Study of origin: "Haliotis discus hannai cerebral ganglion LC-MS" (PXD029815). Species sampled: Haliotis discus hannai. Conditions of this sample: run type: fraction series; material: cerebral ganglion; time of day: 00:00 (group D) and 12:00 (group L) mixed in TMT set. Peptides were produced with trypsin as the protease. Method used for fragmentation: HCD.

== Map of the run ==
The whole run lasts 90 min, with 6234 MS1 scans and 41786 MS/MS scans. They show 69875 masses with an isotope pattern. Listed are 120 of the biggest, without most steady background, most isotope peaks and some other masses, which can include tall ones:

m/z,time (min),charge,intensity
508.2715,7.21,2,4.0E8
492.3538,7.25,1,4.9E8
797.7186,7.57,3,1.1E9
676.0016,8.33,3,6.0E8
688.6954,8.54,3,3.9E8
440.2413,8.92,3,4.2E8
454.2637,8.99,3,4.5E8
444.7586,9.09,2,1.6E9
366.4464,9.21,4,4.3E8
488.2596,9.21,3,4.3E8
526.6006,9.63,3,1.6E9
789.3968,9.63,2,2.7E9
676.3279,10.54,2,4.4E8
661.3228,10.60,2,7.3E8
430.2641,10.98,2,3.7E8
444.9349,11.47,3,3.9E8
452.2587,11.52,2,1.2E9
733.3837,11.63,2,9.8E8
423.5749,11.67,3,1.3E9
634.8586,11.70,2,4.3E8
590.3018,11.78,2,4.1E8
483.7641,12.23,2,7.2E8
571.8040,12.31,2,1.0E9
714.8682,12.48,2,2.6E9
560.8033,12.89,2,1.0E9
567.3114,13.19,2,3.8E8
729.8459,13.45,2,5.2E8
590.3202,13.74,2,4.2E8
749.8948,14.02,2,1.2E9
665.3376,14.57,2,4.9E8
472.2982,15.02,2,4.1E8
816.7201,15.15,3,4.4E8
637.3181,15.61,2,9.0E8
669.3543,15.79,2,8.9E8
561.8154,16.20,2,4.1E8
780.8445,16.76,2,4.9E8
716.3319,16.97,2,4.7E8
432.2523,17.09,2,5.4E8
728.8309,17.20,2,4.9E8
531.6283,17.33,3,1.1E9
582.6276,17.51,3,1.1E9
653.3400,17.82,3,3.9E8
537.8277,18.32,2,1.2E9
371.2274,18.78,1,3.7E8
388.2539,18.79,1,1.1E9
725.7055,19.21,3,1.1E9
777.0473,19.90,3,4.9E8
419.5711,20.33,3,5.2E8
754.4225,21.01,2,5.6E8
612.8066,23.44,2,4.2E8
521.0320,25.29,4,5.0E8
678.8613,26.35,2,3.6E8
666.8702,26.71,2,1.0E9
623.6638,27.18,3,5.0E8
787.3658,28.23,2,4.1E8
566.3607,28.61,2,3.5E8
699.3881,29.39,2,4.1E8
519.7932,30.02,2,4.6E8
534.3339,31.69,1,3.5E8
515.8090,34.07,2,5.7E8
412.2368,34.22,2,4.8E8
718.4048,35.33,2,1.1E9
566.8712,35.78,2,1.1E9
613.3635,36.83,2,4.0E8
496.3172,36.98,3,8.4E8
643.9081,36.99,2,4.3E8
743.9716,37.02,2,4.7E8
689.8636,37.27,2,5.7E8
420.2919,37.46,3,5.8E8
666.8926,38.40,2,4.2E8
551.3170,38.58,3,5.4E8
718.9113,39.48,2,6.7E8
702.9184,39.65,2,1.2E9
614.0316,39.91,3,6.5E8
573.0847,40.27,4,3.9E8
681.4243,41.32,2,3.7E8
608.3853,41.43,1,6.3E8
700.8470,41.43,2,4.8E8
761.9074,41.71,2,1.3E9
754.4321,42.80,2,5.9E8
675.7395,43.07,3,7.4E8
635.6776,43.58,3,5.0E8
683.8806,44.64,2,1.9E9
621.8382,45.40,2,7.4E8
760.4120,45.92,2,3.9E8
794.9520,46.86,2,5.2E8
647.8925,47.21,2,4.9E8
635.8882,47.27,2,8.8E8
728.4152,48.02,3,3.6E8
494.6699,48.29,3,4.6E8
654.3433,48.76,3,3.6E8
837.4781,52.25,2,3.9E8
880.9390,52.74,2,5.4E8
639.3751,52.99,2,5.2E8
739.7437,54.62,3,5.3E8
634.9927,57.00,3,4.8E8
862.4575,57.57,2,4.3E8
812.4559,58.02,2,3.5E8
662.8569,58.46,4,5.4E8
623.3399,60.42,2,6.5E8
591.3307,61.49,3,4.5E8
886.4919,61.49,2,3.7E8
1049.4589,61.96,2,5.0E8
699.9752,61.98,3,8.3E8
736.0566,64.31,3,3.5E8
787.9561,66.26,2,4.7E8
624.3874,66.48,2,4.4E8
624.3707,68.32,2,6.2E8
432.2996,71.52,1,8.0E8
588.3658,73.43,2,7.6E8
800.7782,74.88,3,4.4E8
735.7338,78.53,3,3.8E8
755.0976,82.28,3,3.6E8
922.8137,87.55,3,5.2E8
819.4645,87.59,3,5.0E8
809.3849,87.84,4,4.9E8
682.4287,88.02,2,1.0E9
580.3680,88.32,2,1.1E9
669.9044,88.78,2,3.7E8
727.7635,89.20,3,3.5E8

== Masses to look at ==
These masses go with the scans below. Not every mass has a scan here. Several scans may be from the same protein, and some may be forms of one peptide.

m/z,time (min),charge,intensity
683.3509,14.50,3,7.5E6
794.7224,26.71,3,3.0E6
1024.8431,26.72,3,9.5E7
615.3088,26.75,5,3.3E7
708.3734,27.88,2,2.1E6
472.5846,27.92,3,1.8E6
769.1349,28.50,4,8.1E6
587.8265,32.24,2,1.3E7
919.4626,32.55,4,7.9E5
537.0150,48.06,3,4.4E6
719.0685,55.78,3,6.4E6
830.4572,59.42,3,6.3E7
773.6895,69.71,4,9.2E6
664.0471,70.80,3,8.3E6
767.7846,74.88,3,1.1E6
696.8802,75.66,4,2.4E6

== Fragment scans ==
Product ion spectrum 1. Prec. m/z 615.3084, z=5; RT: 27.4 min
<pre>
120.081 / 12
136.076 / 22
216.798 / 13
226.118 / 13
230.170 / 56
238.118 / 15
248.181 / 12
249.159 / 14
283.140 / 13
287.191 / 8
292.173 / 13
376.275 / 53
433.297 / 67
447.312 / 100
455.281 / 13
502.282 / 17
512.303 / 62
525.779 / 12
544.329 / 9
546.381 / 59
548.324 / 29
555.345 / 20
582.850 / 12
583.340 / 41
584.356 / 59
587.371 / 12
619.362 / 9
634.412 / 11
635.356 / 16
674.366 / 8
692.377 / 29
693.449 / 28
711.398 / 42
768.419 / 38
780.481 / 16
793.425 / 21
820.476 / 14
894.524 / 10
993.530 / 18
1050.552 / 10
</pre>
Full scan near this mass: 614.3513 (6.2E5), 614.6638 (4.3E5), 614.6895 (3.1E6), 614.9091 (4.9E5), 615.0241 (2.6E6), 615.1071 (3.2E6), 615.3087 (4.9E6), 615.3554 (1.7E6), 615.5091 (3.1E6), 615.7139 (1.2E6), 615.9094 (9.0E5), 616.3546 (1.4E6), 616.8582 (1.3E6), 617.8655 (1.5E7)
Annotation:
y1 376.275
y2 433.297
y3 548.324
y4 635.356
y5 692.377
y6 793.425
b1 287.191
b3 455.281
b4 512.303
b5 583.340
b6 711.398
b7 768.419
b9 993.530
b10 1050.552
y5-H2O 674.366
a5 555.345
int. PQ 226.118
int. QGP 283.140
intact tag 230.170
Possible peptides:
#1 (+229.16)-GPAGAQGPQGPTGLSGPTGEM(+15.99)GQTGSDGK(+229.16) selected as M+1 - 0.65
#2 (+229.16)-GPAGAQGPQGPTGLSGP(+15.99)TGEMGQTGSDGK(+229.16) selected as M+1 - 0.15
#3 (+229.16)-GPAGAQGPQGP(+15.99)TGLSGPTGEMGQTGSDGK(+229.16) selected as M+1 - 0.15
The site of the modification is ambiguous.

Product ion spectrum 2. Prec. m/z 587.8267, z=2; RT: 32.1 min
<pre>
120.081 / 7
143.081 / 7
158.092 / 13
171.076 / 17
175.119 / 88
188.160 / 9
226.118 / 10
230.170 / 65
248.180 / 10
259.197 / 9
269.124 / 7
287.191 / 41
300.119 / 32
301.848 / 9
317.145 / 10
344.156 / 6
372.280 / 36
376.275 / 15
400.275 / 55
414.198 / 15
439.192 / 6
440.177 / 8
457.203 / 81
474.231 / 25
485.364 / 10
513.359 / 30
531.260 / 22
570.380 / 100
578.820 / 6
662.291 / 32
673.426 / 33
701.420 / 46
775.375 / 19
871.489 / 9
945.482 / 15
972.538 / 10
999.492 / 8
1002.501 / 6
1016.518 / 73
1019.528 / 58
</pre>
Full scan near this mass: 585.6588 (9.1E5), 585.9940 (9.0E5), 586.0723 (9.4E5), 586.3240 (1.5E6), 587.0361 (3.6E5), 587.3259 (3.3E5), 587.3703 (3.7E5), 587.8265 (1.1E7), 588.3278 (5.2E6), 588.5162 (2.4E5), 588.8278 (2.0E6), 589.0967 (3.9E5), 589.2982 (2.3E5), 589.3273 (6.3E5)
Annotation:
y1 175.119
y4 474.231
y6 662.291
y7 775.375
b1 287.191
b2 400.275
b3 513.359
b4 570.380
b5 701.420
b7 871.489
y1-NH3 158.092
y3-NH3 344.156
y4-NH3 457.203
a1 259.197
a2 372.280
a3 485.364
a5 673.426
precursor-H2O++ 578.820
int. P(+15.99)G-CO 143.081
int. P(+15.99)G 171.076
int. P(+15.99)GE 300.119
intact tag 230.170
Possible peptides:
#1 (+229.16)-GLIGMP(+15.99)GER - 0.99

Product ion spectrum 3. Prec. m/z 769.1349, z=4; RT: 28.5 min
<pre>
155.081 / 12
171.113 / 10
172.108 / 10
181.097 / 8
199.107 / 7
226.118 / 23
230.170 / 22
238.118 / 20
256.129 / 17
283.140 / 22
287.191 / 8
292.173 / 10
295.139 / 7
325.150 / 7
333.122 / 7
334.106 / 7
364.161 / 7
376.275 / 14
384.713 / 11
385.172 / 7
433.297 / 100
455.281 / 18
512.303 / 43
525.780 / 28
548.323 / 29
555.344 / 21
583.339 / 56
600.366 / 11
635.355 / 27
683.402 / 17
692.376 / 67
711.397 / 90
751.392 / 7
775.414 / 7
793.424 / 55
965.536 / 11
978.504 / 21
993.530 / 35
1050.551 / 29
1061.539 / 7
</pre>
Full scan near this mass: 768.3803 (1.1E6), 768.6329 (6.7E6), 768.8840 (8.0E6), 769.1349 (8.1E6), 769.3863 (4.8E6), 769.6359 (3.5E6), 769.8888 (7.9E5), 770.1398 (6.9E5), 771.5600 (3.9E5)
Annotation:
y1 376.275
y2 433.297
y3 548.323
y4 635.355
y5 692.376
y6 793.424
y8 978.504
b1 287.191
b3 455.281
b4 512.303
b5 583.339
b6 711.397
b9 993.530
b10 1050.551
y6-H2O 775.414
y9-CH4SO 1061.539
b7-NH3 751.392
a5 555.344
a6 683.402
a9 965.536
int. GP 155.081
int. GL 171.113
int. PT-H2O 181.097
int. PT 199.107
int. PQ 226.118
int. GPT-H2O 238.118
int. GPT 256.129
int. QGP 283.140
int. M(+15.99)GQ 333.122
int. GEM(+15.99) 334.106
int. PTGE 385.172
intact tag 230.170
Possible peptides:
#1 (+229.16)-GPAGAQGPQGPTGLSGPTGEM(+15.99)GQTGSDGK(+229.16) selected as M+2 - 0.65
#2 (+229.16)-GPAGAQGPQGPTGLSGP(+15.99)TGEMGQTGSDGK(+229.16) selected as M+2 - 0.15
#3 (+229.16)-GPAGAQGPQGP(+15.99)TGLSGPTGEMGQTGSDGK(+229.16) selected as M+2 - 0.15
The site of the modification is ambiguous.

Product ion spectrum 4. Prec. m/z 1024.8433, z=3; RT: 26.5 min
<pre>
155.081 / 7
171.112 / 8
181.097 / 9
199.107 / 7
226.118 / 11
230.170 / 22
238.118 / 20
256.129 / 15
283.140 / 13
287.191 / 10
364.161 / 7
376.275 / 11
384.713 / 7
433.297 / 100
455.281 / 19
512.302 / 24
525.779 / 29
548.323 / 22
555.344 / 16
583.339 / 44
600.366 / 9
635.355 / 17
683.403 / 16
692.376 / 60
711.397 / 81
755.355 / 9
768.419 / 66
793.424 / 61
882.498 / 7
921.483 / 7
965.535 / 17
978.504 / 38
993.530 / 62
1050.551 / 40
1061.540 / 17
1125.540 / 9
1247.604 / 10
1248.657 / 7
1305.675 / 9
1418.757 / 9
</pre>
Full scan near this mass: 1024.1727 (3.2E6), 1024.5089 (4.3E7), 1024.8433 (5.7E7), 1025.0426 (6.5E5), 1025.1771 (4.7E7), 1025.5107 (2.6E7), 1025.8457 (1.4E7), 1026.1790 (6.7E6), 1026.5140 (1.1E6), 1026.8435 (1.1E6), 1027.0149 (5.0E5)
Annotation:
y1 376.275
y2 433.297
y3 548.323
y4 635.355
y5 692.376
y6 793.424
y7 921.483
y8 978.504
y9 1125.540
y13++ 755.355
b1 287.191
b3 455.281
b4 512.302
b5 583.339
b6 711.397
b7 768.419
b9 993.530
b10 1050.551
b12 1248.657
b13 1305.675
b14 1418.757
y9-CH4SO 1061.540
y11-CH4SO 1247.604
a5 555.344
a6 683.403
a9 965.535
int. GP 155.081
int. GL 171.112
int. PT-H2O 181.097
int. PT 199.107
int. PQ 226.118
int. GPT-H2O 238.118
int. GPT 256.129
int. QGP 283.140
intact tag 230.170
Possible peptides:
#1 (+229.16)-GPAGAQGPQGPTGLSGPTGEM(+15.99)GQTGSDGK(+229.16) selected as M+1 - 0.95

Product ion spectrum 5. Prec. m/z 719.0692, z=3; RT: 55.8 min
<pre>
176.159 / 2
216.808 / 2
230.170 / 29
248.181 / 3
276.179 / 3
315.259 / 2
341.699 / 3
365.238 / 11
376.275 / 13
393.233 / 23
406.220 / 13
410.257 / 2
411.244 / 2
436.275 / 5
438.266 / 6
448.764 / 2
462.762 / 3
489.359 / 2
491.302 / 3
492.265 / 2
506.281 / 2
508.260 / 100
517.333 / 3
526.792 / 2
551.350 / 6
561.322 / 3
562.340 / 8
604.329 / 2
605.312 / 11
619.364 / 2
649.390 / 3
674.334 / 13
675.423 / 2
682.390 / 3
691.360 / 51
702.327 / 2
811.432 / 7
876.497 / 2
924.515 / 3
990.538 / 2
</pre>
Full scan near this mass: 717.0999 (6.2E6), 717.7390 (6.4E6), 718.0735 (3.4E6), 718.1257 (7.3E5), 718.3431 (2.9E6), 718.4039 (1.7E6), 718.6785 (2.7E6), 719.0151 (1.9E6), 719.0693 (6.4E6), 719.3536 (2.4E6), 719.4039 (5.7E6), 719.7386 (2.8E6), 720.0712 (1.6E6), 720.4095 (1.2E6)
Annotation:
y1 376.275
y2 491.302
y3 562.340
y4 675.423
y7 876.497
y8 990.538
b2 438.266
b3 551.350
b3++ 276.179
b4 682.390
b4++ 341.699
b5 811.432
b5++ 406.220
b6 924.515
b6++ 462.762
b7++ 526.792
intact tag 230.170
Possible peptides:
#1 (+229.16)-AHLMEIQLNGGSIADK(+229.16) - 0.99

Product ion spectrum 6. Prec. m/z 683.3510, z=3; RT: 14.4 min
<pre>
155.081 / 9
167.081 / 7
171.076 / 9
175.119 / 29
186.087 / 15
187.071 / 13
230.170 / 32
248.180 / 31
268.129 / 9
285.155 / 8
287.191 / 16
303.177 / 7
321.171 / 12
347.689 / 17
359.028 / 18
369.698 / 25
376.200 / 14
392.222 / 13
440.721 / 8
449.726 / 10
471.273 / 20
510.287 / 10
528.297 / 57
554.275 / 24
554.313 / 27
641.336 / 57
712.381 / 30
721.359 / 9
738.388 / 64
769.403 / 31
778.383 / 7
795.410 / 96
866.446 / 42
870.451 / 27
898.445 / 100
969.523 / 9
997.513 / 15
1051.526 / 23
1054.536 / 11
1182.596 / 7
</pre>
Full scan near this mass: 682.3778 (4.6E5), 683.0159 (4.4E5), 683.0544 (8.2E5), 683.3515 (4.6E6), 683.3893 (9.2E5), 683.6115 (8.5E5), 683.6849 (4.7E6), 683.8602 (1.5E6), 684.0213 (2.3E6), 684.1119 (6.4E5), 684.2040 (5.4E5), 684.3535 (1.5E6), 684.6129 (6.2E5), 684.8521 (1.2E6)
Annotation:
y1 175.119
y3 303.177
y7 641.336
y7++ 321.171
y8 738.388
y8++ 369.698
y9 795.410
y10 866.446
y12 1051.526
b1 287.191
b3 471.273
b4 528.297
b6 712.381
b7 769.403
b8 898.445
b9 997.513
b10 1054.536
b11 1182.596
y8-NH3 721.359
y9-NH3 778.383
b4-H2O 510.287
a8 870.451
a9 969.523
int. GP 155.081
int. GP(+15.99) 171.076
int. GQ 186.087
int. GE 187.071
int. PGP(+15.99) 268.129
int. VGQ 285.155
intact tag 230.170
Possible peptides:
#1 (+229.16)-GPSGPSGEVGQAGPPGP(+15.99)AGAR - 0.45

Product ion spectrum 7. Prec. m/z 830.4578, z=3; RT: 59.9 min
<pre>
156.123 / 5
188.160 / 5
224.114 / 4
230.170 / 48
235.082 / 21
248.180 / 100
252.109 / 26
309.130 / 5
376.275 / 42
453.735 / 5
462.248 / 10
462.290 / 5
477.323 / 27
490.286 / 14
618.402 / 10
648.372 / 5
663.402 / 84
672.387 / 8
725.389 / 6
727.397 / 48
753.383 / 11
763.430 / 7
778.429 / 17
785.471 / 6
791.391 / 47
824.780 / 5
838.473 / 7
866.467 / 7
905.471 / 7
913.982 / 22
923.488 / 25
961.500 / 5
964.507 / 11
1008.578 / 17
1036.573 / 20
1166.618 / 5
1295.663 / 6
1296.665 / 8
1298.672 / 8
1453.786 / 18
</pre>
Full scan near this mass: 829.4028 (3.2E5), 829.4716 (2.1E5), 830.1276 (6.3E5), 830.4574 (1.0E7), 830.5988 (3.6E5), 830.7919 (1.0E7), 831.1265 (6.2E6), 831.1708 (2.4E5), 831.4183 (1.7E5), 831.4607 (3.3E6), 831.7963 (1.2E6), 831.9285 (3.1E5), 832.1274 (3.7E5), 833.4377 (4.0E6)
Annotation:
y1 376.275
y8++ 490.286
y9 1036.573
b7 838.473
b9 1008.578
y17-NH3++ 866.467
precursor-NH3+++ 824.780
Possible peptides:
#1 (+229.16)-NPGSVGPIGPPGPPGFPGSSGAK(+229.16) - 0.60

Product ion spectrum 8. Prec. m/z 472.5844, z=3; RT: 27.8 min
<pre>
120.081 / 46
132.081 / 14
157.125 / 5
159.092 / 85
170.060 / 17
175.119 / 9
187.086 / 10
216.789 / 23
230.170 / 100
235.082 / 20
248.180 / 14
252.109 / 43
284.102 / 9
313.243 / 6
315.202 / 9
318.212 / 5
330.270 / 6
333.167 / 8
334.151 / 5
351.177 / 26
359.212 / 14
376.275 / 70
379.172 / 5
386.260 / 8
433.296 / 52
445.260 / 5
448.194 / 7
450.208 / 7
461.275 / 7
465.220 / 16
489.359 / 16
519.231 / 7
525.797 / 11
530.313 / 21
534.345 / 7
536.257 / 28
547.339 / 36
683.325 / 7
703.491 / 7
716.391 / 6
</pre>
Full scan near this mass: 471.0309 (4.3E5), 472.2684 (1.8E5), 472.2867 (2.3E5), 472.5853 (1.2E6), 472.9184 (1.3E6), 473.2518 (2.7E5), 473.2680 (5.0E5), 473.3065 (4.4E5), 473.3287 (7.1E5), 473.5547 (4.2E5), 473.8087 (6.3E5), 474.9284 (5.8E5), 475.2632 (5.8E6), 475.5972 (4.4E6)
Annotation:
y1 376.275
y2 433.296
y3 547.339
b2 252.109
b3 351.177
b4 465.220
b5 536.257
b6 683.325
y3-NH3 530.313
y4-NH3 716.391
b2-NH3 235.082
b3-H2O 333.167
b3-NH3 334.151
b4-NH3 448.194
b5-NH3 519.231
Imm-F 120.081
Imm-W 159.092
intact tag 230.170
Possible peptides:
#1 NHVNAFWNGK(+229.16) - 0.99

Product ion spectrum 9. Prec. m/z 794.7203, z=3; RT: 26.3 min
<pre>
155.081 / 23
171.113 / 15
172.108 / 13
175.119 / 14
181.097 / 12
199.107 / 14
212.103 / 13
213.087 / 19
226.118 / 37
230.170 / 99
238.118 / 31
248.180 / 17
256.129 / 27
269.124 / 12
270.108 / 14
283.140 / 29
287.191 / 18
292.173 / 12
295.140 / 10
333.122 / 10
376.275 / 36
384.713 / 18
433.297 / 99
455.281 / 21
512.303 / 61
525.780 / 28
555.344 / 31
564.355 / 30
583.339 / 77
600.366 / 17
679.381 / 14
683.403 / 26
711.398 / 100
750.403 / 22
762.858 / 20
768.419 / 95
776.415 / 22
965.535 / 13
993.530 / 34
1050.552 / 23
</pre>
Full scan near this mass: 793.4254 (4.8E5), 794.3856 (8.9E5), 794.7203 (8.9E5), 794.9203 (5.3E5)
Annotation:
b1 287.191
b3 455.281
b4 512.303
b5 583.339
b6 711.398
b7 768.419
b9 993.530
b10 1050.552
b7-H2O 750.403
a5 555.344
a6 683.403
a9 965.535
int. PAG 226.118
int. GPT-H2O 238.118
int. GPT 256.129
int. QGP 283.140
intact tag 230.170
Possible peptides:
#1 (+229.16)-GPAGAQGPQGPTGLSGPTGEMGQT - 0.90

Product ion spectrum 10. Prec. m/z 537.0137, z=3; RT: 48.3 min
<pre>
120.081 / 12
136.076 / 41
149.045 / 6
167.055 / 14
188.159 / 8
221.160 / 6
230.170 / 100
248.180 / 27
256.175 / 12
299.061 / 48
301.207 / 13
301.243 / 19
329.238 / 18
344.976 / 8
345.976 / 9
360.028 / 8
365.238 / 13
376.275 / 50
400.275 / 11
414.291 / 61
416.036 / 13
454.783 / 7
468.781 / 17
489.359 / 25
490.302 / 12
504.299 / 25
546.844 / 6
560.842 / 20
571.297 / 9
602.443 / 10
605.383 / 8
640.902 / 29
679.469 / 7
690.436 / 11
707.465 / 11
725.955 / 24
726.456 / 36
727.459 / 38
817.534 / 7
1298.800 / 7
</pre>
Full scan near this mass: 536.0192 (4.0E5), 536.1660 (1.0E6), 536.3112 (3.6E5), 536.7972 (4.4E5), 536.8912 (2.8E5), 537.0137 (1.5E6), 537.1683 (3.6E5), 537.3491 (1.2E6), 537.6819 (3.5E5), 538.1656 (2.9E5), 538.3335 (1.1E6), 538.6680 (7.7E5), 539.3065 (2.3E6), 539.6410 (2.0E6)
Annotation:
y1 376.275
y2 489.359
b6++ 468.781
b8++ 560.842
Imm-F 120.081
intact tag 230.170
Possible peptides:
#1 FSTK(+229.16)SRIAIK(+229.16) - 0.50

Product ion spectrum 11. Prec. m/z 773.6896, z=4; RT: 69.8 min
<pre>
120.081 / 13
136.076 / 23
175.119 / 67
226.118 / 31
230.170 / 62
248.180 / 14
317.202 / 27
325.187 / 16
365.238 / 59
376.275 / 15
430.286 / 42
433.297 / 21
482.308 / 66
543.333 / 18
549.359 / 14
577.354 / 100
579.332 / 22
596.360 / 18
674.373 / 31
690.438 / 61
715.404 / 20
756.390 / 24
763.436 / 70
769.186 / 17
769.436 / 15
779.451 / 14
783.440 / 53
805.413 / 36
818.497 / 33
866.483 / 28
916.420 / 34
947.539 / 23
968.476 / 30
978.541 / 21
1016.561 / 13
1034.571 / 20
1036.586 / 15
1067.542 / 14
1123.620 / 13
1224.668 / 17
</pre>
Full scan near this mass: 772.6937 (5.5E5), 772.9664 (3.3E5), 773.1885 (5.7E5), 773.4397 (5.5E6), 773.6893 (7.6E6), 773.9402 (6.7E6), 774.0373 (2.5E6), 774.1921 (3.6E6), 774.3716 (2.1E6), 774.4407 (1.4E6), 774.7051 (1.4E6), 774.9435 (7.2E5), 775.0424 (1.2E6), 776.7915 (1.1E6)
Annotation:
y1 376.275
y5 818.497
b16++ 1016.561
y4-H2O++ 365.238
b10-NH3 1067.542
precursor-H2O++++ 769.186
precursor-NH3++++ 769.436
Imm-Y 136.076
intact tag 230.170
Possible peptides:
#1 NLDLDSIIAEVK(+229.16)AQYEEIAQRSK(+229.16) - 0.50

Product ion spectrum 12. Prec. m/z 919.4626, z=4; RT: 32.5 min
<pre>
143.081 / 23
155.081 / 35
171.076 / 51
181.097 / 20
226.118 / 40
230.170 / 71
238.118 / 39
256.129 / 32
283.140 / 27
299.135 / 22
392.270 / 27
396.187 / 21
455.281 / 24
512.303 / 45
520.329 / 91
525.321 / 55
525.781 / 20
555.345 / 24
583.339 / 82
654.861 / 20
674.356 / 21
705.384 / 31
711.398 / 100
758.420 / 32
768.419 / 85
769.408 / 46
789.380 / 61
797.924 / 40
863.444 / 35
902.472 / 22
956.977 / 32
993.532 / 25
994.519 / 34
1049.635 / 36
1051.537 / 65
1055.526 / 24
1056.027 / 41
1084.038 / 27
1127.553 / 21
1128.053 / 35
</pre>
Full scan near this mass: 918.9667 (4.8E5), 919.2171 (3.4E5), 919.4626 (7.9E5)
Annotation:
y13++ 863.444
y17++ 1055.526
y18++ 1084.038
y19++ 1127.553
b3 455.281
b4 512.303
b5 583.339
b6 711.398
b7 768.419
b9 994.519
b10 1051.537
a5 555.345
int. PAG 226.118
int. GPT-H2O 238.118
int. GPT 256.129
int. QGP 283.140
intact tag 230.170
y17++ 13C 1056.027
y19++ 13C 1128.053
Possible peptides:
#1 (+229.16)-GPAGAQGPQ(+0.98)GPTGLSGPTGEM(+15.99)GQTGSDGK(+229.16)DGAK(+229.16) selected as M+2 - 0.80
#2 (+229.16)-GPAGAQGPQGPTGLSGPTGEM(+15.99)GQTGSDGK(+229.16)DGAK(+229.16) selected as M+3 - 0.10
The 1 Da shift has two readings: isotope or deamidation.

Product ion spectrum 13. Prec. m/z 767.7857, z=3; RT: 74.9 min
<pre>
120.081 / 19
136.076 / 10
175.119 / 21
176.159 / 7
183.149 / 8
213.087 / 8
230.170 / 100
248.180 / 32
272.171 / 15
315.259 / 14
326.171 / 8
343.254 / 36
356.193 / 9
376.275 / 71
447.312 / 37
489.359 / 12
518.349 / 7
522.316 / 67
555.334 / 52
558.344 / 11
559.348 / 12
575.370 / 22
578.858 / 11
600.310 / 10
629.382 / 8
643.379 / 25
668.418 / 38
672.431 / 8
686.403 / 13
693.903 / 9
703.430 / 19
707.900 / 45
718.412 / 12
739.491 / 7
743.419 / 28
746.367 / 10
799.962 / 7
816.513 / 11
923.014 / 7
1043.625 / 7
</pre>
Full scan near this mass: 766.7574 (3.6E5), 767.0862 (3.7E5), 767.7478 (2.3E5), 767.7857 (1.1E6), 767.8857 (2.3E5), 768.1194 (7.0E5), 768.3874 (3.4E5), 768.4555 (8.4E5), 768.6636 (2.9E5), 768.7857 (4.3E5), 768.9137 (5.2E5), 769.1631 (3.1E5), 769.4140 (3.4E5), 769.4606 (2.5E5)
Annotation:
y1 376.275
y2 447.312
y3 575.370
y4 703.430
y5 816.513
b5 1043.625
b5++ 522.316
b6++ 578.858
b7++ 643.379
b8++ 707.900
b9++ 743.419
b10++ 799.962
y3-NH3 558.344
y4-NH3 686.403
intact tag 230.170
Possible peptides:
#1 (+229.16)-NK(+229.16)LNDLEEALQQAK(+229.16) - 0.99

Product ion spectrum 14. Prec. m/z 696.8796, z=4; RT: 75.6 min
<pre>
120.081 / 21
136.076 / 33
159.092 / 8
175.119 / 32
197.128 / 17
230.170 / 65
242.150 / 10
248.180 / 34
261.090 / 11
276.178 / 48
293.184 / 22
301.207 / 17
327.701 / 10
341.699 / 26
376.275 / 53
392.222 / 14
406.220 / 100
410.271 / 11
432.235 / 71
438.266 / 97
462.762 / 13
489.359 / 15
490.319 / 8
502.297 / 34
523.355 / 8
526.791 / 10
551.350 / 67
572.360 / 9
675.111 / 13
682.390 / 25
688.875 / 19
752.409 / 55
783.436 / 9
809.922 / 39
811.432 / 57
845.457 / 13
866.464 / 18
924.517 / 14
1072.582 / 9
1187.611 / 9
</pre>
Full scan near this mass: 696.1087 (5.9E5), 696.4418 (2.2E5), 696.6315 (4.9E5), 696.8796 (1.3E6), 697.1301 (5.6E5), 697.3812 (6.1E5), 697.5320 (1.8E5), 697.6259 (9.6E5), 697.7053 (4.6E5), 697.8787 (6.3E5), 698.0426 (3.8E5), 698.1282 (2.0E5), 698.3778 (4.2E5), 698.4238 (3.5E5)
Annotation:
y1 175.119
y3 432.235
y6++ 502.297
y12++ 752.409
y13++ 809.922
y14++ 866.464
b1 301.207
b2 438.266
b3 551.350
b3++ 276.178
b4 682.390
b4++ 341.699
b5 811.432
b5++ 406.220
b6 924.517
b6++ 462.762
b7++ 526.791
a2 410.271
a3 523.355
a5 783.436
int. IQ 242.150
int. ME 261.090
int. DK(+229.16)V 572.360
Imm-W 159.092
intact tag 230.170
Possible peptides:
#1 (+229.16)-AHLMEIQLN(+0.98)GGSIADK(+229.16)VDWAR selected as M+1 - 0.90

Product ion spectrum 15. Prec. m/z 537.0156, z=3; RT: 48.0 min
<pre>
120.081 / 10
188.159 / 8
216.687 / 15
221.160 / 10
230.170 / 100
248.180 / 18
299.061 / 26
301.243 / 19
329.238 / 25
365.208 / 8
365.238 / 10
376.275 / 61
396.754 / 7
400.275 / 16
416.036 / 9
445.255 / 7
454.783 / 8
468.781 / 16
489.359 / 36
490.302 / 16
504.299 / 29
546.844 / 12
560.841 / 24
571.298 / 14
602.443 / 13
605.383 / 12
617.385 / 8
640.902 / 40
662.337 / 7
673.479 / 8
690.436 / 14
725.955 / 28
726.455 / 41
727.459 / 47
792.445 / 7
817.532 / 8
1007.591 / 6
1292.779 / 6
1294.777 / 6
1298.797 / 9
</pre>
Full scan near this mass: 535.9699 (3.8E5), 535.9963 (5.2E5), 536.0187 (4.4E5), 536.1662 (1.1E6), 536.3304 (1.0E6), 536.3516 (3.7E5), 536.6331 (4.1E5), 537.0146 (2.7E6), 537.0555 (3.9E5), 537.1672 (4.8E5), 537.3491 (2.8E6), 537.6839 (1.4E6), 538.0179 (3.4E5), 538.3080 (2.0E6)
Annotation: none
Possible peptides: no confident match

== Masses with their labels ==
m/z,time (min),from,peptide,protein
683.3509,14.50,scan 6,(+229.16)-GPSGPSGEVGQAGPPGP(+15.99)AGAR (only a guess),"Type I collagen (A0A3G1ZIU1), if the peptide is right"
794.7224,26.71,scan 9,(+229.16)-GPAGAQGPQGPTGLSGPTGEMGQT,Type I collagen (A0A3G1ZIU1)
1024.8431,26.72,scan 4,(+229.16)-GPAGAQGPQGPTGLSGPTGEM(+15.99)GQTGSDGK(+229.16) selected as M+1,Type I collagen (A0A3G1ZIU1)
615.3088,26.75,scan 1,(+229.16)-GPAGAQGPQGPTGLSGPTGEM(+15.99)GQTGSDGK(+229.16) selected as M+1 (site uncertain),Type I collagen (A0A3G1ZIU1)
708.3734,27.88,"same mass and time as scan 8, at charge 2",NHVNAFWNGK(+229.16),Metalloprotease (A0A0E3IRT4)
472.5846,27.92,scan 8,NHVNAFWNGK(+229.16),Metalloprotease (A0A0E3IRT4)
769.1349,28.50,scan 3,(+229.16)-GPAGAQGPQGPTGLSGPTGEM(+15.99)GQTGSDGK(+229.16) selected as M+2 (site uncertain),Type I collagen (A0A3G1ZIU1)
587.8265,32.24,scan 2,(+229.16)-GLIGMP(+15.99)GER,Type I collagen (A0A3G1ZIU1)
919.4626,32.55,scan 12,(+229.16)-GPAGAQGPQ(+0.98)GPTGLSGPTGEM(+15.99)GQTGSDGK(+229.16)DGAK(+229.16) selected as M+2 (uncertain),Type I collagen (A0A3G1ZIU1)
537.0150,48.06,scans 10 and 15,FSTK(+229.16)SRIAIK(+229.16) (only a guess),"Metalloprotease (A0A0E3IRT4), if the peptide is right"
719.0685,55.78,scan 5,(+229.16)-AHLMEIQLNGGSIADK(+229.16),RPL3
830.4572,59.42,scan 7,(+229.16)-NPGSVGPIGPPGPPGFPGSSGAK(+229.16) (uncertain),"Type I collagen (A0A3G1ZIU1), if the peptide is right"
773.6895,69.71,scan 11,NLDLDSIIAEVK(+229.16)AQYEEIAQRSK(+229.16) (only a guess),"KRT2 of Homo sapiens (or a close relative), a contaminant, if the peptide is right"
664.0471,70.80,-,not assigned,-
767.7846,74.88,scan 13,(+229.16)-NK(+229.16)LNDLEEALQQAK(+229.16),"KRT2 of Homo sapiens (or a close relative), a contaminant"
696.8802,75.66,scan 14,(+229.16)-AHLMEIQLN(+0.98)GGSIADK(+229.16)VDWAR selected as M+1,RPL3

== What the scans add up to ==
- Scans 1, 2, 3, 4, 9 and 12: 4 peptides of Type I collagen (A0A3G1ZIU1, Haliotis discus). These scans cover residues 661-669 and 739-771 of its 1378 residues. Scans 6 and 7 may belong here too.
- Scans 5 and 14: 2 peptides of Ribosomal protein L3 (RPL3, A0A0H4PMN8, Haliotis discus). These scans cover residues 171-191 of its 218 residues.